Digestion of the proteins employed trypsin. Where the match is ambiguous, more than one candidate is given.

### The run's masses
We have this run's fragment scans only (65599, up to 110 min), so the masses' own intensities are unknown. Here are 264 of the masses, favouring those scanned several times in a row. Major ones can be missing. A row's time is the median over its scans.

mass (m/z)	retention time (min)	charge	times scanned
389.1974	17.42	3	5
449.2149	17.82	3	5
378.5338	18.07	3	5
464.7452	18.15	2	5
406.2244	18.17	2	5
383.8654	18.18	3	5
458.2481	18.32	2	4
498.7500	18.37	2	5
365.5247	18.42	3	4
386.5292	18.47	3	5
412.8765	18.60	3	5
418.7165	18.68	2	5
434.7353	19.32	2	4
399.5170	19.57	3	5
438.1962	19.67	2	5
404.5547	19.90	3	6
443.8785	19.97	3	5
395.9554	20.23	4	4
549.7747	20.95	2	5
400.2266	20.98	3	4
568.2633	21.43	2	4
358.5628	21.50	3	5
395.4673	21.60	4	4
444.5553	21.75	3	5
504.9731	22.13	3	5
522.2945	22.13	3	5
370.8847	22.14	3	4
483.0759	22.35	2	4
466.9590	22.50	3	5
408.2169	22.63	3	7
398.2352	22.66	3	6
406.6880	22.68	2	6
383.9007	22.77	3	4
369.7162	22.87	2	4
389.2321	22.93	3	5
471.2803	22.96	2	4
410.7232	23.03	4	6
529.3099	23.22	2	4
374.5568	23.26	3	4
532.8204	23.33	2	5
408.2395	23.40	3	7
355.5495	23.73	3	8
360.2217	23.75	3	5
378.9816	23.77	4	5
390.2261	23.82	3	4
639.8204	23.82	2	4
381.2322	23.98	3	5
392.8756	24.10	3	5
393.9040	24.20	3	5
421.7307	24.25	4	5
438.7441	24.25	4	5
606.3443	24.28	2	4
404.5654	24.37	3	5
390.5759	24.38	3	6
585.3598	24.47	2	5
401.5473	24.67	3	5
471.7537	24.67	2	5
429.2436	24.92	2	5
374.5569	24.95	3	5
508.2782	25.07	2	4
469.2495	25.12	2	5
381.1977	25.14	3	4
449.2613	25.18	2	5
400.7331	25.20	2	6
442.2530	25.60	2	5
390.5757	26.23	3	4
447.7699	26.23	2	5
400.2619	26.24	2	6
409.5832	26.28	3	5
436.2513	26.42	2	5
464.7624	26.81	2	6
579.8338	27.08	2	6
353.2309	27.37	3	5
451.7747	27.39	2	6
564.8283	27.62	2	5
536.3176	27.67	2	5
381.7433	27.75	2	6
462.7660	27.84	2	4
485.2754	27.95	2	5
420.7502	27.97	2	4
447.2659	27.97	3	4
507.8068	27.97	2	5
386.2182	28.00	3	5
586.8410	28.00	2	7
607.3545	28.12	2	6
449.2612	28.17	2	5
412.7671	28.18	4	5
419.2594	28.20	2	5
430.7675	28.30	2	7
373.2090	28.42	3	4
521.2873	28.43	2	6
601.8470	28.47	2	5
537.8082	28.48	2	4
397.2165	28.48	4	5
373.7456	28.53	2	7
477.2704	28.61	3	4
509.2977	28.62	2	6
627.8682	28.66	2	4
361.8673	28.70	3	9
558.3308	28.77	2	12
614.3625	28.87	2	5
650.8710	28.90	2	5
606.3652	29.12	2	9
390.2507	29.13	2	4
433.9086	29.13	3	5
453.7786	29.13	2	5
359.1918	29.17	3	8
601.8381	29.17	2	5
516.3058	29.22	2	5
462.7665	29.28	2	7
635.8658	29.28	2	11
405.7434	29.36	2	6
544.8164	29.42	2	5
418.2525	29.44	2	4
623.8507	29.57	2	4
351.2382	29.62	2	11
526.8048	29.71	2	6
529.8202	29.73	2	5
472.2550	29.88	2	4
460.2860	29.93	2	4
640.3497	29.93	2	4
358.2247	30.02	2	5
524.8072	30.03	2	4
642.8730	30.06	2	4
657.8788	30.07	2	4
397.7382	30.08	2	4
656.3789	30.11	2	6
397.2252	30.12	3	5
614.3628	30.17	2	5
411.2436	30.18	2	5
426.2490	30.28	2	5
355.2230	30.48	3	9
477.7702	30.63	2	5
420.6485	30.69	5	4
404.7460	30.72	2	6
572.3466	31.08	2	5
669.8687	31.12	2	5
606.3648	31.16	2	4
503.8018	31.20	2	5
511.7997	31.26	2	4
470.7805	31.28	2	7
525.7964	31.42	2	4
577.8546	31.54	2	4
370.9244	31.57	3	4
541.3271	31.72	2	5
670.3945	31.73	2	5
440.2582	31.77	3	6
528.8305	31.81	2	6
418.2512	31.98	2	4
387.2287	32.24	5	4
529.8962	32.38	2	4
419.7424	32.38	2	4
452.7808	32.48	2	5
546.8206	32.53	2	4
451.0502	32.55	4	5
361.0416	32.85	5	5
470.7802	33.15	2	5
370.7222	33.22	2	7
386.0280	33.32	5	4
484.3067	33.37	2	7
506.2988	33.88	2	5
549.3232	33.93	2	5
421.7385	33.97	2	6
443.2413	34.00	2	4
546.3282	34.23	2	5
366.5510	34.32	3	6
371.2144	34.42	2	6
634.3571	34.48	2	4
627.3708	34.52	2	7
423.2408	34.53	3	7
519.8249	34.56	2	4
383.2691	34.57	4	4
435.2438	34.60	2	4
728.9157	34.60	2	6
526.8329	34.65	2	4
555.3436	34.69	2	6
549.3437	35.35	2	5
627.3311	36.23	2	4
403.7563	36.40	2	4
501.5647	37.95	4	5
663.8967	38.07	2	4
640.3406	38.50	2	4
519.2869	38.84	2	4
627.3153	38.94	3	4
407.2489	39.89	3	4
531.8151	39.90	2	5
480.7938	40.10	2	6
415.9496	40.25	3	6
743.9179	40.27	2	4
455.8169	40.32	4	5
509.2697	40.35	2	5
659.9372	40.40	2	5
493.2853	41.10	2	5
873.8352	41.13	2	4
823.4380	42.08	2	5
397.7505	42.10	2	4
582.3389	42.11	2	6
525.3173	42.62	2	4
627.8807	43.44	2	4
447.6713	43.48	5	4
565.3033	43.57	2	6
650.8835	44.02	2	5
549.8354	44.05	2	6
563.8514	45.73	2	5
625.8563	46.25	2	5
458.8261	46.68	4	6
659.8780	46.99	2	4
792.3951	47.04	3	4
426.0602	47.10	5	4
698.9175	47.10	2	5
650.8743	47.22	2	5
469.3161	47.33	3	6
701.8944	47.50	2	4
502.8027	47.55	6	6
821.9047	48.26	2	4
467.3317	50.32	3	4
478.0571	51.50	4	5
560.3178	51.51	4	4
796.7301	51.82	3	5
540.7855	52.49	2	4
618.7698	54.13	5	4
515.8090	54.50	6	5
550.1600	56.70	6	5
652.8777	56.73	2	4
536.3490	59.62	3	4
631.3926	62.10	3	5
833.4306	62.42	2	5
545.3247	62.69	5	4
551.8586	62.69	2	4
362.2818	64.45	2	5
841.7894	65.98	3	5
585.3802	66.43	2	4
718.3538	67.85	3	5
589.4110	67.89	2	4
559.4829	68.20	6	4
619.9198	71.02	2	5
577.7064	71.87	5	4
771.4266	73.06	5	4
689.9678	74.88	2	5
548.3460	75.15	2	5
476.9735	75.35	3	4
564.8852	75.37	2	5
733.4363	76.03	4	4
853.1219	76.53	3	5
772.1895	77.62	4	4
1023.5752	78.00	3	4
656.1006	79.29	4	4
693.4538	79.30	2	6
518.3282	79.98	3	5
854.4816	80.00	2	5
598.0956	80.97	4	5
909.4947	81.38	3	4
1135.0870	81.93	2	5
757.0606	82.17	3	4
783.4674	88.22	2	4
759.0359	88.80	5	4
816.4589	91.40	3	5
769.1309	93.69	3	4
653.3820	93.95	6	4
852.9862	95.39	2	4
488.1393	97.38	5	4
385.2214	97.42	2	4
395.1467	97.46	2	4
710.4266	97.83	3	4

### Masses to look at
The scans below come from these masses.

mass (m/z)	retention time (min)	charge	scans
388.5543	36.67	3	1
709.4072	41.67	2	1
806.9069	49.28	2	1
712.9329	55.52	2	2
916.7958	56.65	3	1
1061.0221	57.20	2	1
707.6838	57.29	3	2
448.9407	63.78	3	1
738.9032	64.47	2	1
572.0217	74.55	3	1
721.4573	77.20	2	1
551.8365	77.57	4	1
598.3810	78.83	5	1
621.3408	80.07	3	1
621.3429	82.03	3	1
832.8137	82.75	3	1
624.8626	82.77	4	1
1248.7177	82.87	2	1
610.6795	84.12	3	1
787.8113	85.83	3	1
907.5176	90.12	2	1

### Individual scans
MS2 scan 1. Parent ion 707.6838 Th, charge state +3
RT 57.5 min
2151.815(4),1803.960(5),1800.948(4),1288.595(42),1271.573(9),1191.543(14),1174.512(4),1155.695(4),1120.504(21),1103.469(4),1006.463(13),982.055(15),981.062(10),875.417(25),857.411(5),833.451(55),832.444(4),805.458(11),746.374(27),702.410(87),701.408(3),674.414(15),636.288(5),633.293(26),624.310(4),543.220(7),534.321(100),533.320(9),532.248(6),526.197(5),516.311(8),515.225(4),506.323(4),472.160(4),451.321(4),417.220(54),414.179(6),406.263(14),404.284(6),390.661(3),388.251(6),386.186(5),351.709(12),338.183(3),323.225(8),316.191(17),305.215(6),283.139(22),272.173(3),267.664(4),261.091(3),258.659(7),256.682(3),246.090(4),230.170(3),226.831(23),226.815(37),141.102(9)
Sequences that fit:
  [+304.2071]-TQPAMPANMELTDGGQR, firm
Marked peaks:
2151.815(4) = ?,1803.960(5) = ?,1800.948(4) = ?,1288.595(42) = y12,1271.573(9) = y12-NH3,1191.543(14) = y11,1174.512(4) = y11-NH3,1155.695(4) = ?,1120.504(21) = y10,1103.469(4) = y10-NH3,1006.463(13) = y9,982.055(15) = ?,981.062(10) = ?,875.417(25) = y8,857.411(5) = y8-H2O,833.451(55) = b5,832.444(4) = ?,805.458(11) = a5,746.374(27) = y7,702.410(87) = b4,701.408(3) = ?,674.414(15) = a4,636.288(5) = y12-NH3^2+,633.293(26) = y6,624.310(4) = ?,543.220(7) = internal PANME,534.321(100) = b2,533.320(9) = ?,532.248(6) = y5,526.197(5) = ?,516.311(8) = b2-H2O,515.225(4) = y5-NH3,506.323(4) = a2,472.160(4) = ?,451.321(4) = ?,417.220(54) = y4,414.179(6) = internal MPAN,406.263(14) = b1,404.284(6) = ?,390.661(3) = ?,388.251(6) = ?,386.186(5) = ?,351.709(12) = ?,338.183(3) = ?,323.225(8) = ?,316.191(17) = ?,305.215(6) = tag ion,283.139(22) = internal PAN,272.173(3) = ?,267.664(4) = ?,261.091(3) = internal ME,258.659(7) = ?,256.682(3) = ?,246.090(4) = internal NM,230.170(3) = ?,226.831(23) = ?,226.815(37) = ?,141.102(9) = ?

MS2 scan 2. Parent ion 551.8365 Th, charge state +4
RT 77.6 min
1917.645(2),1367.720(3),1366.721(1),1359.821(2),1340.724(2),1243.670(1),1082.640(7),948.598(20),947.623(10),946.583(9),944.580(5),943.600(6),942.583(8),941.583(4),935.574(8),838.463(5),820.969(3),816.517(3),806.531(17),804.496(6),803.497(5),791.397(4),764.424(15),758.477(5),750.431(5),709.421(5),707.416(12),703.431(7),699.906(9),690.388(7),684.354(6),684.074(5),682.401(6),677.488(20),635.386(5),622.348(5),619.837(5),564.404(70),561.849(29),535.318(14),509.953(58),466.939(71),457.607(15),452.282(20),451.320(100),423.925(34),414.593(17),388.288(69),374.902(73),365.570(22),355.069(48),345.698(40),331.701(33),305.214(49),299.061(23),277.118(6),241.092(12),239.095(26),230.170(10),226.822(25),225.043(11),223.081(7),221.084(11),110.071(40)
Sequences that fit:
  [+304.2071]-FTHK[+304.2071]FEELLK[+304.2071], firm
Marked peaks:
1917.645(2) = ?,1367.720(3) = ?,1366.721(1) = ?,1359.821(2) = ?,1340.724(2) = ?,1243.670(1) = ?,1082.640(7) = y6,948.598(20) = ?,947.623(10) = ?,946.583(9) = ?,944.580(5) = ?,943.600(6) = ?,942.583(8) = ?,941.583(4) = ?,935.574(8) = y5,838.463(5) = internal K[+304.2071]FEE,820.969(3) = b8^2+,816.517(3) = ?,806.531(17) = y4,804.496(6) = ?,803.497(5) = ?,791.397(4) = ?,764.424(15) = b7^2+,758.477(5) = ?,750.431(5) = ?,709.421(5) = internal K[+304.2071]FE,707.416(12) = ?,703.431(7) = ?,699.906(9) = b6^2+,690.388(7) = b3,684.354(6) = ?,684.074(5) = ?,682.401(6) = ?,677.488(20) = y3,635.386(5) = b5^2+,622.348(5) = ?,619.837(5) = ?,564.404(70) = y2,561.849(29) = b4^2+,535.318(14) = b2-H2O,509.953(58) = b7^3+,466.939(71) = b6^3+,457.607(15) = ?,452.282(20) = b1,451.320(100) = y1,423.925(34) = b5^3+,414.593(17) = ?,388.288(69) = ?,374.902(73) = b4^3+,365.570(22) = ?,355.069(48) = ?,345.698(40) = b3^2+,331.701(33) = ?,305.214(49) = tag ion,299.061(23) = ?,277.118(6) = internal FE,241.092(12) = ?,239.095(26) = ?,230.170(10) = ?,226.822(25) = ?,225.043(11) = ?,223.081(7) = ?,221.084(11) = ?,110.071(40) = immonium H

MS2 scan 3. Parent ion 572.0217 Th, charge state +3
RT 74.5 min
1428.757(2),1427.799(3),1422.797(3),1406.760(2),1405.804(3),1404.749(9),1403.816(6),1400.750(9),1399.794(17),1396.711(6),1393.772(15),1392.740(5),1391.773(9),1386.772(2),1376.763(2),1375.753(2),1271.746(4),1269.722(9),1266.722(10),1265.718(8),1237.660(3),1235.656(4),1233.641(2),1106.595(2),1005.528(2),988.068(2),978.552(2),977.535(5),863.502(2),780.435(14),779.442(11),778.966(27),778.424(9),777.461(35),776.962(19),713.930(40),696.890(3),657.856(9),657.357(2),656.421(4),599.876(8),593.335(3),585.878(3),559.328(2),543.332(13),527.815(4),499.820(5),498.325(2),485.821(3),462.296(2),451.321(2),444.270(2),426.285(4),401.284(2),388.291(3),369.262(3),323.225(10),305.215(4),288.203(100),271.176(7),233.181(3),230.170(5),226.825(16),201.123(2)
Sequences that fit:
  [+304.2071]-K[+304.2071]NFSILDLR, firm
Marked peaks:
1428.757(2) = ?,1427.799(3) = ?,1422.797(3) = ?,1406.760(2) = ?,1405.804(3) = ?,1404.749(9) = ?,1403.816(6) = ?,1400.750(9) = ?,1399.794(17) = ?,1396.711(6) = ?,1393.772(15) = ?,1392.740(5) = ?,1391.773(9) = ?,1386.772(2) = ?,1376.763(2) = ?,1375.753(2) = ?,1271.746(4) = ?,1269.722(9) = ?,1266.722(10) = ?,1265.718(8) = ?,1237.660(3) = ?,1235.656(4) = ?,1233.641(2) = ?,1106.595(2) = ?,1005.528(2) = ?,988.068(2) = ?,978.552(2) = ?,977.535(5) = y8,863.502(2) = y7,780.435(14) = ?,779.442(11) = ?,778.966(27) = ?,778.424(9) = ?,777.461(35) = ?,776.962(19) = ?,713.930(40) = b7^2+,696.890(3) = ?,657.856(9) = ?,657.357(2) = ?,656.421(4) = b6^2+,599.876(8) = b5^2+,593.335(3) = ?,585.878(3) = ?,559.328(2) = ?,543.332(13) = b4^2+,527.815(4) = ?,499.820(5) = b3^2+,498.325(2) = ?,485.821(3) = ?,462.296(2) = ?,451.321(2) = ?,444.270(2) = ?,426.285(4) = b2^2+,401.284(2) = ?,388.291(3) = ?,369.262(3) = b1^2+,323.225(10) = ?,305.215(4) = tag ion,288.203(100) = y2,271.176(7) = y2-NH3,233.181(3) = ?,230.170(5) = ?,226.825(16) = ?,201.123(2) = ?

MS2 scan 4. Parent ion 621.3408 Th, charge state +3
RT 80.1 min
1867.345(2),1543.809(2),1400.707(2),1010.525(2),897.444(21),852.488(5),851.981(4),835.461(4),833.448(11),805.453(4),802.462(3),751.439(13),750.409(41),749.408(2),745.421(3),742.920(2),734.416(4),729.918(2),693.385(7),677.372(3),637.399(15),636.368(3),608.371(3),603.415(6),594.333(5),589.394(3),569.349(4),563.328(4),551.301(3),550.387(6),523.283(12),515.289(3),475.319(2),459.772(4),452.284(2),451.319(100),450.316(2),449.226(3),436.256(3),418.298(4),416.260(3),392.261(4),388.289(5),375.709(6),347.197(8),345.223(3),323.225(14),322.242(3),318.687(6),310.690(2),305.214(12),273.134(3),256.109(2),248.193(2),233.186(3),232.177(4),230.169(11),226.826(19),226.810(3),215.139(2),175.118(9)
Sequences that fit:
  [+304.2071]-W[+31.9898]LGGM[+15.9949]LTNWK[+304.2071], good
Marked peaks:
1867.345(2) = ?,1543.809(2) = ?,1400.707(2) = ?,1010.525(2) = b6,897.444(21) = b5,852.488(5) = y4,851.981(4) = ?,835.461(4) = y4-NH3,833.448(11) = b5-CH4SO,805.453(4) = ?,802.462(3) = ?,751.439(13) = y3,750.409(41) = b4,749.408(2) = ?,745.421(3) = ?,742.920(2) = ?,734.416(4) = y3-NH3,729.918(2) = ?,693.385(7) = b3,677.372(3) = ?,637.399(15) = y2,636.368(3) = b2,608.371(3) = a2,603.415(6) = ?,594.333(5) = ?,589.394(3) = ?,569.349(4) = ?,563.328(4) = ?,551.301(3) = ?,550.387(6) = ?,523.283(12) = b1,515.289(3) = ?,475.319(2) = ?,459.772(4) = ?,452.284(2) = ?,451.319(100) = y1,450.316(2) = ?,449.226(3) = ?,436.256(3) = ?,418.298(4) = ?,416.260(3) = ?,392.261(4) = ?,388.289(5) = ?,375.709(6) = ?,347.197(8) = ?,345.223(3) = ?,323.225(14) = ?,322.242(3) = ?,318.687(6) = ?,310.690(2) = y2-NH3^2+,305.214(12) = tag ion,273.134(3) = ?,256.109(2) = ?,248.193(2) = ?,233.186(3) = ?,232.177(4) = ?,230.169(11) = ?,226.826(19) = ?,226.810(3) = ?,215.139(2) = internal LT,175.118(9) = ?

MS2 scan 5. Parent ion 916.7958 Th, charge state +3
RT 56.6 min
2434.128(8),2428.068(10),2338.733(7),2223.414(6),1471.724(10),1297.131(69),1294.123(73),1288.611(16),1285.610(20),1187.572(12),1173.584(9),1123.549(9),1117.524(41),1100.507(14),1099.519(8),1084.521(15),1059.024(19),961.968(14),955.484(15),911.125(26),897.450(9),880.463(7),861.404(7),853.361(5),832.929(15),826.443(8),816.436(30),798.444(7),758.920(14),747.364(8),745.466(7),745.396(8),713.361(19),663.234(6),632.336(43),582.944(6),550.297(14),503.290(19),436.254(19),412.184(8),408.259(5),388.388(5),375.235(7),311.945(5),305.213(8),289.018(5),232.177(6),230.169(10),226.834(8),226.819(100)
Sequences that fit:
  [+304.2071]-MNYLEEK[+304.2071]DQQNDEQVTR, firm
Marked peaks:
2434.128(8) = ?,2428.068(10) = ?,2338.733(7) = ?,2223.414(6) = ?,1471.724(10) = ?,1297.131(69) = ?,1294.123(73) = ?,1288.611(16) = ?,1285.610(20) = ?,1187.572(12) = b14^2+,1173.584(9) = ?,1123.549(9) = b13^2+,1117.524(41) = y9,1100.507(14) = y9-NH3,1099.519(8) = y9-H2O,1084.521(15) = b6,1059.024(19) = b12^2+,961.968(14) = y13^2+,955.484(15) = b5,911.125(26) = p-NH3^3+,897.450(9) = y12^2+,880.463(7) = b9^2+,861.404(7) = y7,853.361(5) = ?,832.929(15) = y11^2+,826.443(8) = b4,816.436(30) = b8^2+,798.444(7) = a4,758.920(14) = b7^2+,747.364(8) = y6,745.466(7) = ?,745.396(8) = ?,713.361(19) = b3,663.234(6) = ?,632.336(43) = y5,582.944(6) = ?,550.297(14) = b2,503.290(19) = y4,436.254(19) = b1,412.184(8) = ?,408.259(5) = a1,388.388(5) = ?,375.235(7) = y3,311.945(5) = ?,305.213(8) = tag ion,289.018(5) = ?,232.177(6) = ?,230.169(10) = ?,226.834(8) = ?,226.819(100) = ?

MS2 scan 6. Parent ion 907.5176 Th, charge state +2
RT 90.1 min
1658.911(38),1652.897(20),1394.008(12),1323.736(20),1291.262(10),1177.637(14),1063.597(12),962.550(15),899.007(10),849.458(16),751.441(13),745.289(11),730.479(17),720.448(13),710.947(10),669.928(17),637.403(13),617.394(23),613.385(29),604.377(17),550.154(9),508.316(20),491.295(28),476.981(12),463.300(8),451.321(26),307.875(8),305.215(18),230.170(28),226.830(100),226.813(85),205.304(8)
Compared with scan 4, the neutral mass is about 47.98 Da lighter. Recurring here: that scan's y1, y2 and y3. Shifted by that mass: scan 4's b5 to 849.458, b6 to 962.550.
Sequences that fit:
  [+304.2071]-WLGGMLTNWK[+304.2071], firm
Marked peaks:
1658.911(38) = ?,1652.897(20) = ?,1394.008(12) = ?,1323.736(20) = y9,1291.262(10) = ?,1177.637(14) = b8,1063.597(12) = b7,962.550(15) = b6,899.007(10) = p-NH3^2+,849.458(16) = b5,751.441(13) = y3,745.289(11) = ?,730.479(17) = ?,720.448(13) = ?,710.947(10) = ?,669.928(17) = ?,637.403(13) = y2,617.394(23) = ?,613.385(29) = ?,604.377(17) = b2,550.154(9) = ?,508.316(20) = ?,491.295(28) = b1,476.981(12) = ?,463.300(8) = a1,451.321(26) = y1,307.875(8) = ?,305.215(18) = tag ion,230.170(28) = ?,226.830(100) = ?,226.813(85) = ?,205.304(8) = ?

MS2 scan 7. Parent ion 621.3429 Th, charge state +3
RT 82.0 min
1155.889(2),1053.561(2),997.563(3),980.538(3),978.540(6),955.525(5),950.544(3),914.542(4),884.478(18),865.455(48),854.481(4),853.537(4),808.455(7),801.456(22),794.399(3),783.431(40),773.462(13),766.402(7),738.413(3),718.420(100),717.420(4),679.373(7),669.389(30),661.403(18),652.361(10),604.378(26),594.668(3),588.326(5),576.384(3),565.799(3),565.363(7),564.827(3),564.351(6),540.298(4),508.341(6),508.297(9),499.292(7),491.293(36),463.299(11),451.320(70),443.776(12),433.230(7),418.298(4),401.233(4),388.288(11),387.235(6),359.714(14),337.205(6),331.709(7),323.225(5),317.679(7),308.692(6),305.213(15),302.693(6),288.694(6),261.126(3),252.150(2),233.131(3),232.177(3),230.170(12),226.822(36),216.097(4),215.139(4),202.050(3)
Against scan 6, the neutral mass is about 47.99 Da heavier. The peaks in common include scan 6's b1, b2 and y1.
Sequences that fit:
  [+304.2071]-WLGGM[+15.9949]LTNW[+31.9898]K[+304.2071], good
Marked peaks:
1155.889(2) = ?,1053.561(2) = ?,997.563(3) = y5,980.538(3) = y5-NH3,978.540(6) = b6,955.525(5) = ?,950.544(3) = a6,914.542(4) = b6-CH4SO,884.478(18) = y4,865.455(48) = b5,854.481(4) = ?,853.537(4) = ?,808.455(7) = ?,801.456(22) = b5-CH4SO,794.399(3) = ?,783.431(40) = y3,773.462(13) = ?,766.402(7) = y3-NH3,738.413(3) = ?,718.420(100) = b4,717.420(4) = ?,679.373(7) = ?,669.389(30) = y2,661.403(18) = b3,652.361(10) = y2-NH3,604.378(26) = b2,594.668(3) = ?,588.326(5) = ?,576.384(3) = a2,565.799(3) = ?,565.363(7) = ?,564.827(3) = ?,564.351(6) = ?,540.298(4) = ?,508.341(6) = ?,508.297(9) = ?,499.292(7) = ?,491.293(36) = b1,463.299(11) = a1,451.320(70) = y1,443.776(12) = ?,433.230(7) = ?,418.298(4) = ?,401.233(4) = ?,388.288(11) = ?,387.235(6) = ?,359.714(14) = ?,337.205(6) = ?,331.709(7) = ?,323.225(5) = ?,317.679(7) = ?,308.692(6) = ?,305.213(15) = tag ion,302.693(6) = ?,288.694(6) = ?,261.126(3) = internal M[+15.9949]L,252.150(2) = ?,233.131(3) = internal M[+15.9949]L-CO,232.177(3) = ?,230.170(12) = ?,226.822(36) = ?,216.097(4) = internal TN,215.139(4) = internal LT,202.050(3) = ?

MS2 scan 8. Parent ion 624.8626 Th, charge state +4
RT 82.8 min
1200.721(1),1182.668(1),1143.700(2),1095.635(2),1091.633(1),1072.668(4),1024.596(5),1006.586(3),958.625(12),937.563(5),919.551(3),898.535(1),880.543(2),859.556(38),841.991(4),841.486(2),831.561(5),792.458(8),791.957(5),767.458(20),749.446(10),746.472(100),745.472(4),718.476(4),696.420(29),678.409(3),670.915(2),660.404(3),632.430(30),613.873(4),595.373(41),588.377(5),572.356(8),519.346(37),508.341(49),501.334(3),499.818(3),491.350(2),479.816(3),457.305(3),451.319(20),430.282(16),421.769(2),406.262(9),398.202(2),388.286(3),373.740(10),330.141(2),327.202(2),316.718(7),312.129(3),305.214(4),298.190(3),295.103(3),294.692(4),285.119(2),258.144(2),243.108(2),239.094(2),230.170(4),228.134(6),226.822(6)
Sequences that fit:
  [+304.2071]-TILNLVNAGNSASGLATSGK[+304.2071], firm
Marked peaks:
1200.721(1) = b9,1182.668(1) = y10,1143.700(2) = b8,1095.635(2) = y9,1091.633(1) = ?,1072.668(4) = b7,1024.596(5) = y8,1006.586(3) = y8-H2O,958.625(12) = b6,937.563(5) = y7,919.551(3) = y7-H2O,898.535(1) = ?,880.543(2) = y6,859.556(38) = b5,841.991(4) = ?,841.486(2) = ?,831.561(5) = a5,792.458(8) = ?,791.957(5) = ?,767.458(20) = y5,749.446(10) = y5-H2O,746.472(100) = b4,745.472(4) = ?,718.476(4) = a4,696.420(29) = y4,678.409(3) = y4-H2O,670.915(2) = ?,660.404(3) = ?,632.430(30) = b3,613.873(4) = ?,595.373(41) = y3,588.377(5) = ?,572.356(8) = ?,519.346(37) = b2,508.341(49) = y2,501.334(3) = b2-H2O,499.818(3) = ?,491.350(2) = a2,479.816(3) = ?,457.305(3) = ?,451.319(20) = y1,430.282(16) = ?,421.769(2) = ?,406.262(9) = b1,398.202(2) = ?,388.286(3) = ?,373.740(10) = ?,330.141(2) = internal AGNS,327.202(2) = internal NLV,316.718(7) = ?,312.129(3) = ?,305.214(4) = tag ion,298.190(3) = y3^2+,295.103(3) = ?,294.692(4) = ?,285.119(2) = ?,258.144(2) = internal SGL,243.108(2) = internal NAG,239.094(2) = ?,230.170(4) = ?,228.134(6) = internal LN,226.822(6) = ?

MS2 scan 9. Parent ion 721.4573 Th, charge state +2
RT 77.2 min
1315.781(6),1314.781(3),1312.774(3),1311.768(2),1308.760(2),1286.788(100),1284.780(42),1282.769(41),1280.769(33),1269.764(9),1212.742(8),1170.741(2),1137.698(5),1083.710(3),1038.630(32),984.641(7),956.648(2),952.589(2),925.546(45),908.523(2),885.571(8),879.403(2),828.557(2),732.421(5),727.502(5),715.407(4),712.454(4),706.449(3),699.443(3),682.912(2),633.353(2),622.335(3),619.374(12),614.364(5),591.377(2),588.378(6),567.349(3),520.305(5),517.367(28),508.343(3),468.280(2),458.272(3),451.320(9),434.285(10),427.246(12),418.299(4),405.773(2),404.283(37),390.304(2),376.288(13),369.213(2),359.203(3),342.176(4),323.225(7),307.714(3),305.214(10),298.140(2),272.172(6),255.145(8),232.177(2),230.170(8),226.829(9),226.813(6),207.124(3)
Sequences that fit:
  [+304.2071]-VLPLTGVVSPR, firm
Marked peaks:
1315.781(6) = ?,1314.781(3) = ?,1312.774(3) = ?,1311.768(2) = ?,1308.760(2) = ?,1286.788(100) = ?,1284.780(42) = ?,1282.769(41) = ?,1280.769(33) = ?,1269.764(9) = ?,1212.742(8) = ?,1170.741(2) = b9,1137.698(5) = ?,1083.710(3) = b8,1038.630(32) = y10,984.641(7) = b7,956.648(2) = a7,952.589(2) = ?,925.546(45) = y9,908.523(2) = y9-NH3,885.571(8) = b6,879.403(2) = ?,828.557(2) = b5,732.421(5) = ?,727.502(5) = b4,715.407(4) = y7,712.454(4) = p-H2O^2+,706.449(3) = ?,699.443(3) = ?,682.912(2) = ?,633.353(2) = ?,622.335(3) = ?,619.374(12) = ?,614.364(5) = y6,591.377(2) = ?,588.378(6) = ?,567.349(3) = internal PLTGVV,520.305(5) = ?,517.367(28) = b2,508.343(3) = ?,468.280(2) = internal PLTGV,458.272(3) = y4,451.320(9) = ?,434.285(10) = ?,427.246(12) = ?,418.299(4) = ?,405.773(2) = ?,404.283(37) = b1,390.304(2) = ?,376.288(13) = a1,369.213(2) = internal PLTG,359.203(3) = y3,342.176(4) = y3-NH3,323.225(7) = ?,307.714(3) = ?,305.214(10) = tag ion,298.140(2) = ?,272.172(6) = y2,255.145(8) = y2-NH3,232.177(2) = ?,230.170(8) = ?,226.829(9) = ?,226.813(6) = ?,207.124(3) = ?

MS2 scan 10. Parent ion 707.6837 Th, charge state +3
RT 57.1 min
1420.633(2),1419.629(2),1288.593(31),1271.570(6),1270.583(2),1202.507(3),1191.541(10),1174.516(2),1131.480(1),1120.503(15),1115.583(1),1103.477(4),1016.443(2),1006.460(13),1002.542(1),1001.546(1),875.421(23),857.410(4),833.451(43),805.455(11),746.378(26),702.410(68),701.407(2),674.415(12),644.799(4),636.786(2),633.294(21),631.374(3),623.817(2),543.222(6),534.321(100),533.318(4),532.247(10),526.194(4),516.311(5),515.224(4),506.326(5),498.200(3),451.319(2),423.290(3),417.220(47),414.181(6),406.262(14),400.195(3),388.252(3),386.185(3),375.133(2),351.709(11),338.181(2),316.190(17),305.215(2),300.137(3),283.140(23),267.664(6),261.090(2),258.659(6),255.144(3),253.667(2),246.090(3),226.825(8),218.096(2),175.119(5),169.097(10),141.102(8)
Same precursor as scan 1 and at about the same time. Shared peaks include scan 1's y5, y6, y7, y8, y9, y10, y11 and y12.
Sequences that fit:
  [+304.2071]-TQPAMPANMELTDGGQR, firm
Marked peaks:
1420.633(2) = y13 isotope,1419.629(2) = y13,1288.593(31) = y12,1271.570(6) = y12-NH3,1270.583(2) = y12-H2O,1202.507(3) = ?,1191.541(10) = y11,1174.516(2) = y11-NH3,1131.480(1) = ?,1120.503(15) = y10,1115.583(1) = b8,1103.477(4) = y10-NH3,1016.443(2) = ?,1006.460(13) = y9,1002.542(1) = b7 isotope,1001.546(1) = b7,875.421(23) = y8,857.410(4) = y8-H2O,833.451(43) = b5,805.455(11) = a5,746.378(26) = y7,702.410(68) = b4,701.407(2) = ?,674.415(12) = a4,644.799(4) = y12^2+,636.786(2) = ?,633.294(21) = y6,631.374(3) = b3,623.817(2) = ?,543.222(6) = internal PANME,534.321(100) = b2,533.318(4) = ?,532.247(10) = y5,526.194(4) = ?,516.311(5) = b2-H2O,515.224(4) = y5-NH3,506.326(5) = a2,498.200(3) = ?,451.319(2) = ?,423.290(3) = ?,417.220(47) = y4,414.181(6) = internal MPAN,406.262(14) = b1,400.195(3) = y4-NH3,388.252(3) = ?,386.185(3) = ?,375.133(2) = internal NME,351.709(11) = ?,338.181(2) = ?,316.190(17) = ?,305.215(2) = tag ion,300.137(3) = internal PAM,283.140(23) = internal PAN,267.664(6) = ?,261.090(2) = internal ME,258.659(6) = ?,255.144(3) = ?,253.667(2) = ?,246.090(3) = internal NM,226.825(8) = ?,218.096(2) = internal NM-CO,175.119(5) = y1,169.097(10) = internal PA,141.102(8) = internal PA-CO

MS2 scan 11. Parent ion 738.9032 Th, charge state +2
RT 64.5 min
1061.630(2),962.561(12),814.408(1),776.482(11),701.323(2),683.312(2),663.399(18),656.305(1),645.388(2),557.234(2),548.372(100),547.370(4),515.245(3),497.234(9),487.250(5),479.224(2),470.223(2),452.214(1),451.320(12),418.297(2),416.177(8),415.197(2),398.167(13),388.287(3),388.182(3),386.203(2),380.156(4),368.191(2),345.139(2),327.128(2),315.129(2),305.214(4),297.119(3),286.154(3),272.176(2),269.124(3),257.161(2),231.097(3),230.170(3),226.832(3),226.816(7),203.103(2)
Sequences that fit:
  TEGGAVWLDPK[+304.2071], firm
Marked peaks:
1061.630(2) = y6,962.561(12) = y5,814.408(1) = b8,776.482(11) = y4,701.323(2) = b7,683.312(2) = b7-H2O,663.399(18) = y3,656.305(1) = ?,645.388(2) = y3-H2O,557.234(2) = ?,548.372(100) = y2,547.370(4) = ?,515.245(3) = b6,497.234(9) = b6-H2O,487.250(5) = a6,479.224(2) = ?,470.223(2) = ?,452.214(1) = ?,451.320(12) = y1,418.297(2) = ?,416.177(8) = b5,415.197(2) = internal WLD,398.167(13) = b5-H2O,388.287(3) = ?,388.182(3) = a5,386.203(2) = ?,380.156(4) = ?,368.191(2) = ?,345.139(2) = b4,327.128(2) = b4-H2O,315.129(2) = internal EGGA,305.214(4) = tag ion,297.119(3) = ?,286.154(3) = internal VW,272.176(2) = ?,269.124(3) = ?,257.161(2) = ?,231.097(3) = b2,230.170(3) = ?,226.832(3) = ?,226.816(7) = ?,203.103(2) = a2

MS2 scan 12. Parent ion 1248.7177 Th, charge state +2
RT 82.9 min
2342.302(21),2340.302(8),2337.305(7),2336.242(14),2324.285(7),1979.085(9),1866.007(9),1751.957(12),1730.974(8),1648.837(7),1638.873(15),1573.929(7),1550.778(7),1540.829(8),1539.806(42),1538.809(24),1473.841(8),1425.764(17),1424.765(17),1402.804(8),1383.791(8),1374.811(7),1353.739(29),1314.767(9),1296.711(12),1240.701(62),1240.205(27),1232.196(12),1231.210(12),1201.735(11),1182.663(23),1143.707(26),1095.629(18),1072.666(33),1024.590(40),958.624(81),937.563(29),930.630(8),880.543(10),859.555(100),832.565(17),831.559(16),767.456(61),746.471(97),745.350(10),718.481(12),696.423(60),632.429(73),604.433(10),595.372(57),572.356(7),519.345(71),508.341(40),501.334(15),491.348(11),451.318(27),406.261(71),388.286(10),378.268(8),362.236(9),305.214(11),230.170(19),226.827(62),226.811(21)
The same neutral mass as scan 8, in a different charge state and at about the same time. Shared peaks include scan 8's y3, y4, y5, y6, y7, y8, y9 and y10.
Sequences that fit:
  [+304.2071]-TILNLVNAGNSASGLATSGK[+304.2071], firm
Marked peaks:
2342.302(21) = ?,2340.302(8) = ?,2337.305(7) = ?,2336.242(14) = ?,2324.285(7) = ?,1979.085(9) = ?,1866.007(9) = ?,1751.957(12) = ?,1730.974(8) = ?,1648.837(7) = ?,1638.873(15) = ?,1573.929(7) = ?,1550.778(7) = ?,1540.829(8) = ?,1539.806(42) = y14 isotope,1538.809(24) = y14,1473.841(8) = ?,1425.764(17) = y13 isotope,1424.765(17) = y13,1402.804(8) = ?,1383.791(8) = b11-H2O,1374.811(7) = ?,1353.739(29) = y12,1314.767(9) = b10,1296.711(12) = y11,1240.701(62) = p-NH3^2+ isotope,1240.205(27) = p-NH3^2+,1232.196(12) = ?,1231.210(12) = ?,1201.735(11) = ?,1182.663(23) = y10,1143.707(26) = b8,1095.629(18) = y9,1072.666(33) = b7,1024.590(40) = y8,958.624(81) = b6,937.563(29) = y7,930.630(8) = a6,880.543(10) = y6,859.555(100) = b5,832.565(17) = ?,831.559(16) = a5,767.456(61) = y5,746.471(97) = b4,745.350(10) = ?,718.481(12) = a4,696.423(60) = y4,632.429(73) = b3,604.433(10) = a3,595.372(57) = y3,572.356(7) = ?,519.345(71) = b2,508.341(40) = y2,501.334(15) = b2-H2O,491.348(11) = a2,451.318(27) = y1,406.261(71) = b1,388.286(10) = ?,378.268(8) = a1,362.236(9) = ?,305.214(11) = tag ion,230.170(19) = ?,226.827(62) = ?,226.811(21) = ?

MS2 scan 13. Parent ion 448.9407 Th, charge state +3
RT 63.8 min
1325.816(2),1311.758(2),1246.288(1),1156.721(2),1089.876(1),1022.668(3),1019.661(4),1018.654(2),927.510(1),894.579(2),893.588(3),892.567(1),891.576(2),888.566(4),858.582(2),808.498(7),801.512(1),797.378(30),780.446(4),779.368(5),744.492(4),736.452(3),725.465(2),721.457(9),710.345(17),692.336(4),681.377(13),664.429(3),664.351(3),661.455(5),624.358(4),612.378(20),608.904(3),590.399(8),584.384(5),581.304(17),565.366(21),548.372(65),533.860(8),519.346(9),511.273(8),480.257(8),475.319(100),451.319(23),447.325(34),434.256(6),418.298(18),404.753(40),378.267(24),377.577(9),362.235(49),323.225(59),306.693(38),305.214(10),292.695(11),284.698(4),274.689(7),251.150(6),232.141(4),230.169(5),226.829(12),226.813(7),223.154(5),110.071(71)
Sequences that fit:
  [+304.2071]-LFVGLQHAR, firm
Marked peaks:
1325.816(2) = ?,1311.758(2) = ?,1246.288(1) = ?,1156.721(2) = ?,1089.876(1) = ?,1022.668(3) = ?,1019.661(4) = ?,1018.654(2) = ?,927.510(1) = y8,894.579(2) = ?,893.588(3) = ?,892.567(1) = ?,891.576(2) = ?,888.566(4) = ?,858.582(2) = ?,808.498(7) = ?,801.512(1) = ?,797.378(30) = ?,780.446(4) = y7,779.368(5) = ?,744.492(4) = ?,736.452(3) = ?,725.465(2) = ?,721.457(9) = b4,710.345(17) = ?,692.336(4) = ?,681.377(13) = y6,664.429(3) = b3,664.351(3) = y6-NH3,661.455(5) = ?,624.358(4) = y5,612.378(20) = ?,608.904(3) = ?,590.399(8) = ?,584.384(5) = ?,581.304(17) = ?,565.366(21) = b2,548.372(65) = ?,533.860(8) = ?,519.346(9) = ?,511.273(8) = y4,480.257(8) = ?,475.319(100) = ?,451.319(23) = ?,447.325(34) = ?,434.256(6) = ?,418.298(18) = b1,404.753(40) = ?,378.267(24) = ?,377.577(9) = ?,362.235(49) = ?,323.225(59) = ?,306.693(38) = ?,305.214(10) = tag ion,292.695(11) = ?,284.698(4) = ?,274.689(7) = ?,251.150(6) = ?,232.141(4) = ?,230.169(5) = ?,226.829(12) = ?,226.813(7) = ?,223.154(5) = ?,110.071(71) = immonium H

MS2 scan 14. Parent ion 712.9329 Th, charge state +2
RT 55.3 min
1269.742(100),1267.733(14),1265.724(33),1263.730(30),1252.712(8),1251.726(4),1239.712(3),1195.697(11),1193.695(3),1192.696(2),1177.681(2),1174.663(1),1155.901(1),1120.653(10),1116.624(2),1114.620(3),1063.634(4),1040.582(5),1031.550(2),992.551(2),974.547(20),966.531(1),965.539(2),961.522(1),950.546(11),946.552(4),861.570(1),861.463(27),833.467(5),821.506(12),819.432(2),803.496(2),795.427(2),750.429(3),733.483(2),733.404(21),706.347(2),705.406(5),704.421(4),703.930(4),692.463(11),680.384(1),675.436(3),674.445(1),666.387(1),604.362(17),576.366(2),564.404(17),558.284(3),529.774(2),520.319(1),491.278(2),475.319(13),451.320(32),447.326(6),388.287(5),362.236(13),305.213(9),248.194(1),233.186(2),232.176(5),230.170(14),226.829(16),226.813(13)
Sequences that fit:
  [+304.2071]-GIQ[+0.9840]EQLK[+304.2071], firm
Marked peaks:
1269.742(100) = ?,1267.733(14) = ?,1265.724(33) = ?,1263.730(30) = ?,1252.712(8) = ?,1251.726(4) = ?,1239.712(3) = ?,1195.697(11) = ?,1193.695(3) = ?,1192.696(2) = ?,1177.681(2) = ?,1174.663(1) = ?,1155.901(1) = ?,1120.653(10) = ?,1116.624(2) = ?,1114.620(3) = ?,1063.634(4) = y6,1040.582(5) = ?,1031.550(2) = ?,992.551(2) = ?,974.547(20) = b6,966.531(1) = ?,965.539(2) = ?,961.522(1) = ?,950.546(11) = y5,946.552(4) = a6,861.570(1) = ?,861.463(27) = b5,833.467(5) = a5,821.506(12) = y4,819.432(2) = ?,803.496(2) = y4-H2O,795.427(2) = ?,750.429(3) = ?,733.483(2) = ?,733.404(21) = b4,706.347(2) = ?,705.406(5) = a4,704.421(4) = p-NH3^2+,703.930(4) = p-H2O^2+,692.463(11) = y3,680.384(1) = ?,675.436(3) = y3-NH3,674.445(1) = ?,666.387(1) = ?,604.362(17) = b3,576.366(2) = a3,564.404(17) = y2,558.284(3) = ?,529.774(2) = ?,520.319(1) = ?,491.278(2) = ?,475.319(13) = b2,451.320(32) = y1,447.326(6) = a2,388.287(5) = ?,362.236(13) = b1,305.213(9) = tag ion,248.194(1) = ?,233.186(2) = ?,232.176(5) = ?,230.170(14) = ?,226.829(16) = ?,226.813(13) = ?

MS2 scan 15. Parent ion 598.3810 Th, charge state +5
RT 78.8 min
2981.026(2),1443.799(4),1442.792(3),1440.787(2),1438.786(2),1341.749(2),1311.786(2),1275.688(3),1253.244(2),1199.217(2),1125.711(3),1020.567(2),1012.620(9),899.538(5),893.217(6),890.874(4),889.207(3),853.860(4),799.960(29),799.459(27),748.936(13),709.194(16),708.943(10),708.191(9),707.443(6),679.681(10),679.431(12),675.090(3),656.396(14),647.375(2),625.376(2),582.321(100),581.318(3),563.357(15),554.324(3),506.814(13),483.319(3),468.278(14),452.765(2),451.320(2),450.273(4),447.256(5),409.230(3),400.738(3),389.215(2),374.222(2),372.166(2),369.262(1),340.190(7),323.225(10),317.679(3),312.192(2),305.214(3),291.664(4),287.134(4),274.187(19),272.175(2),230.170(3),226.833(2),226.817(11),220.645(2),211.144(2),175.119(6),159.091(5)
Sequences that fit:
  [+304.2071]-K[+304.2071]IDAIIK[+304.2071]PFK[+304.2071]LDDVR, good
Marked peaks:
2981.026(2) = ?,1443.799(4) = ?,1442.792(3) = ?,1440.787(2) = ?,1438.786(2) = ?,1341.749(2) = ?,1311.786(2) = ?,1275.688(3) = ?,1253.244(2) = ?,1199.217(2) = ?,1125.711(3) = ?,1020.567(2) = ?,1012.620(9) = ?,899.538(5) = ?,893.217(6) = ?,890.874(4) = ?,889.207(3) = ?,853.860(4) = ?,799.960(29) = ?,799.459(27) = ?,748.936(13) = ?,709.194(16) = ?,708.943(10) = ?,708.191(9) = ?,707.443(6) = ?,679.681(10) = ?,679.431(12) = ?,675.090(3) = y12^3+,656.396(14) = ?,647.375(2) = y8^2+,625.376(2) = ?,582.321(100) = ?,581.318(3) = ?,563.357(15) = ?,554.324(3) = ?,506.814(13) = ?,483.319(3) = b3^2+,468.278(14) = ?,452.765(2) = ?,451.320(2) = ?,450.273(4) = ?,447.256(5) = ?,409.230(3) = ?,400.738(3) = ?,389.215(2) = y3,374.222(2) = ?,372.166(2) = ?,369.262(1) = b1^2+,340.190(7) = ?,323.225(10) = ?,317.679(3) = ?,312.192(2) = ?,305.214(3) = tag ion,291.664(4) = ?,287.134(4) = ?,274.187(19) = y2,272.175(2) = ?,230.170(3) = ?,226.833(2) = ?,226.817(11) = ?,220.645(2) = ?,211.144(2) = ?,175.119(6) = y1,159.091(5) = ?

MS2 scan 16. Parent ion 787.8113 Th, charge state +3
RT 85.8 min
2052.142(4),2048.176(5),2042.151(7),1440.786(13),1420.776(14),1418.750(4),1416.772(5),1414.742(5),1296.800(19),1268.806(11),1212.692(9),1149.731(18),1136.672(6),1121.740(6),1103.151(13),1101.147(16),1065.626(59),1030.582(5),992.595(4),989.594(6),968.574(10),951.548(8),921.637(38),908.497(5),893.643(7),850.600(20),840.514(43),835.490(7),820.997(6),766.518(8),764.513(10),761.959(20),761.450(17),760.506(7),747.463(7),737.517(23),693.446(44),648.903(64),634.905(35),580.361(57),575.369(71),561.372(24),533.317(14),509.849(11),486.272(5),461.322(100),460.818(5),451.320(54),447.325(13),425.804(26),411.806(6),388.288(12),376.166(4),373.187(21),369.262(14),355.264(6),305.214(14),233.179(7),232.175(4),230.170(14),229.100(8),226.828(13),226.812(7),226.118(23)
Sequences that fit:
  [+304.2071]-K[+304.2071]LAPMFPQFLEK[+304.2071], firm
Marked peaks:
2052.142(4) = ?,2048.176(5) = ?,2042.151(7) = ?,1440.786(13) = y9,1420.776(14) = ?,1418.750(4) = ?,1416.772(5) = ?,1414.742(5) = ?,1296.800(19) = b6,1268.806(11) = a6,1212.692(9) = y7,1149.731(18) = b5,1136.672(6) = ?,1121.740(6) = a5,1103.151(13) = ?,1101.147(16) = ?,1065.626(59) = y6,1030.582(5) = ?,992.595(4) = ?,989.594(6) = ?,968.574(10) = y5,951.548(8) = y5-NH3,921.637(38) = b3,908.497(5) = ?,893.643(7) = a3,850.600(20) = b2,840.514(43) = y4,835.490(7) = ?,820.997(6) = ?,766.518(8) = ?,764.513(10) = ?,761.959(20) = ?,761.450(17) = ?,760.506(7) = ?,747.463(7) = ?,737.517(23) = b1,693.446(44) = y3,648.903(64) = b6^2+,634.905(35) = ?,580.361(57) = y2,575.369(71) = b5^2+,561.372(24) = ?,533.317(14) = y6^2+,509.849(11) = b4^2+,486.272(5) = internal PQFL,461.322(100) = b3^2+,460.818(5) = ?,451.320(54) = y1,447.325(13) = ?,425.804(26) = b2^2+,411.806(6) = ?,388.288(12) = ?,376.166(4) = internal PMF,373.187(21) = internal FPQ,369.262(14) = b1^2+,355.264(6) = ?,305.214(14) = tag ion,233.179(7) = ?,232.175(4) = ?,230.170(14) = ?,229.100(8) = internal PM,226.828(13) = ?,226.812(7) = ?,226.118(23) = internal PQ

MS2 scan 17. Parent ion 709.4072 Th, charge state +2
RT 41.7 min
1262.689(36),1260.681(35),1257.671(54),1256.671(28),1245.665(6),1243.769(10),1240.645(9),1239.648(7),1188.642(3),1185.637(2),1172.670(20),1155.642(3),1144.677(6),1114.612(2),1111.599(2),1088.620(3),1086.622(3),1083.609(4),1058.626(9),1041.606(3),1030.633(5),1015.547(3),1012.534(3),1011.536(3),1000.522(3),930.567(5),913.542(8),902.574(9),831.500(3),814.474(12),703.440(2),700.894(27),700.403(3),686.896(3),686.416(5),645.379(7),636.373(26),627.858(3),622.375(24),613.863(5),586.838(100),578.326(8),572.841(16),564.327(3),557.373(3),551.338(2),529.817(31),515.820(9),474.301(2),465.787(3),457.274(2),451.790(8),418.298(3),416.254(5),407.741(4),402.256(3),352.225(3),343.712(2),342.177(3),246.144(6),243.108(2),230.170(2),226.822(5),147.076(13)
Sequences that fit:
  [+304.2071]-LREQVQNVQ, firm
Marked peaks:
1262.689(36) = ?,1260.681(35) = ?,1257.671(54) = ?,1256.671(28) = ?,1245.665(6) = ?,1243.769(10) = ?,1240.645(9) = ?,1239.648(7) = ?,1188.642(3) = ?,1185.637(2) = ?,1172.670(20) = b7,1155.642(3) = b7-NH3,1144.677(6) = a7,1114.612(2) = ?,1111.599(2) = ?,1088.620(3) = ?,1086.622(3) = ?,1083.609(4) = ?,1058.626(9) = b6,1041.606(3) = b6-NH3,1030.633(5) = a6,1015.547(3) = ?,1012.534(3) = ?,1011.536(3) = ?,1000.522(3) = y8,930.567(5) = b5,913.542(8) = b5-NH3,902.574(9) = a5,831.500(3) = b4,814.474(12) = b4-NH3,703.440(2) = b3,700.894(27) = p-NH3^2+,700.403(3) = p-H2O^2+,686.896(3) = ?,686.416(5) = b3-NH3,645.379(7) = ?,636.373(26) = b8^2+,627.858(3) = b8-NH3^2+,622.375(24) = ?,613.863(5) = ?,586.838(100) = b7^2+,578.326(8) = b7-NH3^2+,572.841(16) = ?,564.327(3) = ?,557.373(3) = b2-NH3,551.338(2) = ?,529.817(31) = b6^2+,515.820(9) = ?,474.301(2) = ?,465.787(3) = b5^2+,457.274(2) = b5-NH3^2+,451.790(8) = ?,418.298(3) = b1,416.254(5) = b4^2+,407.741(4) = b4-NH3^2+,402.256(3) = ?,352.225(3) = ?,343.712(2) = ?,342.177(3) = y3-H2O,246.144(6) = y2,243.108(2) = internal QN,230.170(2) = ?,226.822(5) = ?,147.076(13) = y1

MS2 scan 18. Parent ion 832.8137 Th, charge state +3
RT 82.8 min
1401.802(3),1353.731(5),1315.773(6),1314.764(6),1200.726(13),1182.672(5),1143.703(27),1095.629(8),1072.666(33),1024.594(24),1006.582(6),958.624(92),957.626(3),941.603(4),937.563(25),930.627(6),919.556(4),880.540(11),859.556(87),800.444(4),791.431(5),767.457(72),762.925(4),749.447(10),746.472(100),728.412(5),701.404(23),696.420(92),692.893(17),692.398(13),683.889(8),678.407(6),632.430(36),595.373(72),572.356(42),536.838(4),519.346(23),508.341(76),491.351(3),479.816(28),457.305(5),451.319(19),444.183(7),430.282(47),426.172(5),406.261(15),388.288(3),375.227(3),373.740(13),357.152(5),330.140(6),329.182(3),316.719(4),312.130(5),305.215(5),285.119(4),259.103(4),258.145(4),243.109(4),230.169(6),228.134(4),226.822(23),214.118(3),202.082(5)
The same neutral mass as scan 12, in a different charge state and at about the same time. The peaks in common include scan 12's y4, y5, y6, y7, y8, y9, y10 and y12.
Sequences that fit:
  [+304.2071]-TILNLVNAGNSASGLATSGK[+304.2071], firm
Marked peaks:
1401.802(3) = b11,1353.731(5) = y12,1315.773(6) = b10 isotope,1314.764(6) = b10,1200.726(13) = b9,1182.672(5) = y10,1143.703(27) = b8,1095.629(8) = y9,1072.666(33) = b7,1024.594(24) = y8,1006.582(6) = y8-H2O,958.624(92) = b6,957.626(3) = ?,941.603(4) = b6-NH3,937.563(25) = y7,930.627(6) = a6,919.556(4) = y7-H2O,880.540(11) = y6,859.556(87) = b5,800.444(4) = ?,791.431(5) = ?,767.457(72) = y5,762.925(4) = ?,749.447(10) = y5-H2O,746.472(100) = b4,728.412(5) = ?,701.404(23) = ?,696.420(92) = y4,692.893(17) = ?,692.398(13) = ?,683.889(8) = ?,678.407(6) = y4-H2O,632.430(36) = b3,595.373(72) = y3,572.356(42) = ?,536.838(4) = ?,519.346(23) = b2,508.341(76) = y2,491.351(3) = a2,479.816(28) = ?,457.305(5) = ?,451.319(19) = y1,444.183(7) = ?,430.282(47) = ?,426.172(5) = ?,406.261(15) = b1,388.288(3) = ?,375.227(3) = y5-H2O^2+,373.740(13) = ?,357.152(5) = internal NAGN,330.140(6) = internal AGNS,329.182(3) = internal ASGL,316.719(4) = ?,312.130(5) = ?,305.215(5) = tag ion,285.119(4) = ?,259.103(4) = internal GNS,258.145(4) = internal SGL,243.109(4) = internal NAG,230.169(6) = ?,228.134(4) = internal LN,226.822(23) = ?,214.118(3) = internal VN,202.082(5) = internal NS

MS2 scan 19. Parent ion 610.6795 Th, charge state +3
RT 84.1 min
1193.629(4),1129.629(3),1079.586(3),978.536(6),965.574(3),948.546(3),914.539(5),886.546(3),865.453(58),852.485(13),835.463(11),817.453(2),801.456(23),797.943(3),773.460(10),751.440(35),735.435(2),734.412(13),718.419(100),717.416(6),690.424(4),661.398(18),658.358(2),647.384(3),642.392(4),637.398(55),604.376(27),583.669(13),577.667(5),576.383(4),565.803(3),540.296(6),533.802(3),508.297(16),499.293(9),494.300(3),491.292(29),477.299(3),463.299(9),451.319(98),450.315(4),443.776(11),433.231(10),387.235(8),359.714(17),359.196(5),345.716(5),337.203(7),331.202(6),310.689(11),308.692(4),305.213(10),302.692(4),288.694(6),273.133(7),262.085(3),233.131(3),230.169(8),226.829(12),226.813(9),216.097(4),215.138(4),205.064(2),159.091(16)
Relative to scan 6, the neutral mass is about 16.00 Da heavier. The peaks in common include scan 6's b1, b2, y1, y2 and y3. Shifted by that mass: scan 6's b5 to 865.453, b6 to 978.536, b7 to 1079.586, b8 to 1193.629.
Sequences that fit:
  [+304.2071]-WLGGM[+15.9949]LTNWK[+304.2071], firm
Marked peaks:
1193.629(4) = b8,1129.629(3) = b8-CH4SO,1079.586(3) = b7,978.536(6) = b6,965.574(3) = y5,948.546(3) = y5-NH3,914.539(5) = b6-CH4SO,886.546(3) = ?,865.453(58) = b5,852.485(13) = y4,835.463(11) = y4-NH3,817.453(2) = ?,801.456(23) = b5-CH4SO,797.943(3) = ?,773.460(10) = ?,751.440(35) = y3,735.435(2) = ?,734.412(13) = y3-NH3,718.419(100) = b4,717.416(6) = ?,690.424(4) = a4,661.398(18) = b3,658.358(2) = ?,647.384(3) = ?,642.392(4) = ?,637.398(55) = y2,604.376(27) = b2,583.669(13) = ?,577.667(5) = ?,576.383(4) = a2,565.803(3) = ?,540.296(6) = ?,533.802(3) = ?,508.297(16) = ?,499.293(9) = ?,494.300(3) = ?,491.292(29) = b1,477.299(3) = ?,463.299(9) = a1,451.319(98) = y1,450.315(4) = ?,443.776(11) = ?,433.231(10) = ?,387.235(8) = ?,359.714(17) = ?,359.196(5) = ?,345.716(5) = ?,337.203(7) = ?,331.202(6) = ?,310.689(11) = y2-NH3^2+,308.692(4) = ?,305.213(10) = tag ion,302.692(4) = ?,288.694(6) = ?,273.133(7) = ?,262.085(3) = internal GGM[+15.9949],233.131(3) = ?,230.169(8) = ?,226.829(12) = ?,226.813(9) = ?,216.097(4) = internal TN,215.138(4) = internal LT,205.064(2) = internal GM[+15.9949],159.091(16) = immonium W

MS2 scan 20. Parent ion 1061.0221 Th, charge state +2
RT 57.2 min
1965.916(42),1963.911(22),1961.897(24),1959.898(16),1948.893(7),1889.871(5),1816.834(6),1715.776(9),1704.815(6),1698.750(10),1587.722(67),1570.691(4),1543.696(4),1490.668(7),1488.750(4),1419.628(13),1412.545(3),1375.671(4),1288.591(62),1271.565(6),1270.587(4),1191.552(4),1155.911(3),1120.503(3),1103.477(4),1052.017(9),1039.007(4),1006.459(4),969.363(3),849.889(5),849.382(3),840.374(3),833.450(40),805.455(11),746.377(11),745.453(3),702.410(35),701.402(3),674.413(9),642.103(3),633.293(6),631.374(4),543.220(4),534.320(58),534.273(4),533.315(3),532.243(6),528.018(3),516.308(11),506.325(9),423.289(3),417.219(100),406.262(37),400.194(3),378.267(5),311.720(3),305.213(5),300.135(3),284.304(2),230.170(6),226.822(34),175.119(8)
The same neutral mass as scan 1, in a different charge state and at about the same time. The peaks in common include scan 1's y4, y5, y6, y7, y9, y10, y11 and y12.
Sequences that fit:
  [+304.2071]-TQPAMPANMELTDGGQR, firm
Marked peaks:
1965.916(42) = ?,1963.911(22) = ?,1961.897(24) = ?,1959.898(16) = ?,1948.893(7) = ?,1889.871(5) = ?,1816.834(6) = ?,1715.776(9) = y16,1704.815(6) = b13,1698.750(10) = y16-NH3,1587.722(67) = y15,1570.691(4) = y15-NH3,1543.696(4) = ?,1490.668(7) = y14,1488.750(4) = b11,1419.628(13) = y13,1412.545(3) = ?,1375.671(4) = b10,1288.591(62) = y12,1271.565(6) = y12-NH3,1270.587(4) = y12-H2O,1191.552(4) = y11,1155.911(3) = ?,1120.503(3) = y10,1103.477(4) = y10-NH3,1052.017(9) = p-H2O^2+,1039.007(4) = ?,1006.459(4) = y9,969.363(3) = ?,849.889(5) = y16-NH3^2+,849.382(3) = y16-H2O^2+,840.374(3) = ?,833.450(40) = b5,805.455(11) = a5,746.377(11) = y7,745.453(3) = ?,702.410(35) = b4,701.402(3) = ?,674.413(9) = a4,642.103(3) = ?,633.293(6) = y6,631.374(4) = b3,543.220(4) = internal PANME,534.320(58) = b2,534.273(4) = ?,533.315(3) = ?,532.243(6) = y5,528.018(3) = ?,516.308(11) = b2-H2O,506.325(9) = a2,423.289(3) = ?,417.219(100) = y4,406.262(37) = b1,400.194(3) = y4-NH3,378.267(5) = a1,311.720(3) = ?,305.213(5) = tag ion,300.135(3) = internal PAM,284.304(2) = ?,230.170(6) = ?,226.822(34) = ?,175.119(8) = y1

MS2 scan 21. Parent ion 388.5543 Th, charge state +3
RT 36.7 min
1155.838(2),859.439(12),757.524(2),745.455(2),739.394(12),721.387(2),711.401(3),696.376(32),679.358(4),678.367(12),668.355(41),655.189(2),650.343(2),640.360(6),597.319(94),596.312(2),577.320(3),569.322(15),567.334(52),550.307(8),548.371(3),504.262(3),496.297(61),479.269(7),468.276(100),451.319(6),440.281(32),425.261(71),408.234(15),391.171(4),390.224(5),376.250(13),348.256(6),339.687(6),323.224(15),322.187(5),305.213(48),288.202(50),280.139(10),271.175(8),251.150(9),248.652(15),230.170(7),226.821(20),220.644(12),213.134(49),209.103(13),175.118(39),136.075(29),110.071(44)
Sequences that fit:
  [+304.2071]-YEAAHLR, firm
Marked peaks:
1155.838(2) = ?,859.439(12) = ?,757.524(2) = ?,745.455(2) = ?,739.394(12) = b4,721.387(2) = b4-H2O,711.401(3) = a4,696.376(32) = y6,679.358(4) = ?,678.367(12) = y6-H2O,668.355(41) = b3,655.189(2) = ?,650.343(2) = b3-H2O,640.360(6) = a3,597.319(94) = b2,596.312(2) = ?,577.320(3) = ?,569.322(15) = a2,567.334(52) = y5,550.307(8) = y5-NH3,548.371(3) = ?,504.262(3) = ?,496.297(61) = y4,479.269(7) = y4-NH3,468.276(100) = b1,451.319(6) = ?,440.281(32) = a1,425.261(71) = y3,408.234(15) = y3-NH3,391.171(4) = ?,390.224(5) = ?,376.250(13) = ?,348.256(6) = ?,339.687(6) = y6-H2O^2+,323.224(15) = ?,322.187(5) = internal AHL,305.213(48) = tag ion,288.202(50) = y2,280.139(10) = internal AAH,271.175(8) = y2-NH3,251.150(9) = internal HL,248.652(15) = y4^2+,230.170(7) = ?,226.821(20) = ?,220.644(12) = ?,213.134(49) = y3^2+,209.103(13) = internal AH,175.118(39) = y1,136.075(29) = immonium Y,110.071(44) = immonium H

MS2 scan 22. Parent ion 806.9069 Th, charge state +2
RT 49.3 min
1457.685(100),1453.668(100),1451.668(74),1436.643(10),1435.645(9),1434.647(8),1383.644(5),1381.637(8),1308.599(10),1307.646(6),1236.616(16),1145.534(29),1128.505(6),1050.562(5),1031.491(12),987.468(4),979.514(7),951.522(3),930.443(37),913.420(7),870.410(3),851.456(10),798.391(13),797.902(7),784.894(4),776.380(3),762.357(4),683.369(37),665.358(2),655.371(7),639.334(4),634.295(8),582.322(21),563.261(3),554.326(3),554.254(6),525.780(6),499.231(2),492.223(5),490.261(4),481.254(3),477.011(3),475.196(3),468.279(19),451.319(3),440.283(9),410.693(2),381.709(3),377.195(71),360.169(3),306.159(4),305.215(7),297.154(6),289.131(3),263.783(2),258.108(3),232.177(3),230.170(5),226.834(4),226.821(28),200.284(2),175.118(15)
Sequences that fit:
  [+304.2071]-YNTPAQAADAMR, firm
Marked peaks:
1457.685(100) = ?,1453.668(100) = ?,1451.668(74) = ?,1436.643(10) = ?,1435.645(9) = ?,1434.647(8) = ?,1383.644(5) = ?,1381.637(8) = ?,1308.599(10) = ?,1307.646(6) = b10,1236.616(16) = b9,1145.534(29) = y11,1128.505(6) = y11-NH3,1050.562(5) = b7,1031.491(12) = y10,987.468(4) = ?,979.514(7) = b6,951.522(3) = a6,930.443(37) = y9,913.420(7) = y9-NH3,870.410(3) = ?,851.456(10) = b5,798.391(13) = p-NH3^2+,797.902(7) = p-H2O^2+,784.894(4) = ?,776.380(3) = ?,762.357(4) = y7,683.369(37) = b3,665.358(2) = b3-H2O,655.371(7) = a3,639.334(4) = ?,634.295(8) = y6,582.322(21) = b2,563.261(3) = y5,554.326(3) = a2,554.254(6) = internal PAQAAD,525.780(6) = ?,499.231(2) = ?,492.223(5) = y4,490.261(4) = ?,481.254(3) = ?,477.011(3) = ?,475.196(3) = y4-NH3,468.279(19) = b1,451.319(3) = ?,440.283(9) = a1,410.693(2) = ?,381.709(3) = ?,377.195(71) = y3,360.169(3) = y3-NH3,306.159(4) = y2,305.215(7) = tag ion,297.154(6) = internal PAQ,289.131(3) = y2-NH3,263.783(2) = ?,258.108(3) = internal AAD,232.177(3) = ?,230.170(5) = ?,226.834(4) = ?,226.821(28) = ?,200.284(2) = ?,175.118(15) = y1

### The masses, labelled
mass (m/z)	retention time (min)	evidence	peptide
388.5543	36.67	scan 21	[+304.2071]-YEAAHLR
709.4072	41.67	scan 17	[+304.2071]-LREQVQNVQ
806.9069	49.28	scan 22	[+304.2071]-YNTPAQAADAMR
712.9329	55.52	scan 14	[+304.2071]-GIQ[+0.9840]EQLK[+304.2071]
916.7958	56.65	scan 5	[+304.2071]-MNYLEEK[+304.2071]DQQNDEQVTR
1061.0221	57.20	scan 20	[+304.2071]-TQPAMPANMELTDGGQR
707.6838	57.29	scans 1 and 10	[+304.2071]-TQPAMPANMELTDGGQR
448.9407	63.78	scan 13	[+304.2071]-LFVGLQHAR
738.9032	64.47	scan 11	TEGGAVWLDPK[+304.2071]
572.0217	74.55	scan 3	[+304.2071]-K[+304.2071]NFSILDLR
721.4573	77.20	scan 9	[+304.2071]-VLPLTGVVSPR
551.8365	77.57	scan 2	[+304.2071]-FTHK[+304.2071]FEELLK[+304.2071]
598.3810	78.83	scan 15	[+304.2071]-K[+304.2071]IDAIIK[+304.2071]PFK[+304.2071]LDDVR
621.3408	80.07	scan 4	[+304.2071]-W[+31.9898]LGGM[+15.9949]LTNWK[+304.2071]
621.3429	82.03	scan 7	[+304.2071]-WLGGM[+15.9949]LTNW[+31.9898]K[+304.2071]
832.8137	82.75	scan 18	[+304.2071]-TILNLVNAGNSASGLATSGK[+304.2071]
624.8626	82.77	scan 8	[+304.2071]-TILNLVNAGNSASGLATSGK[+304.2071]
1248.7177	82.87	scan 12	[+304.2071]-TILNLVNAGNSASGLATSGK[+304.2071]
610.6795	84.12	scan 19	[+304.2071]-WLGGM[+15.9949]LTNWK[+304.2071]
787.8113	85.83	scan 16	[+304.2071]-K[+304.2071]LAPMFPQFLEK[+304.2071]
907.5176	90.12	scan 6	[+304.2071]-WLGGMLTNWK[+304.2071]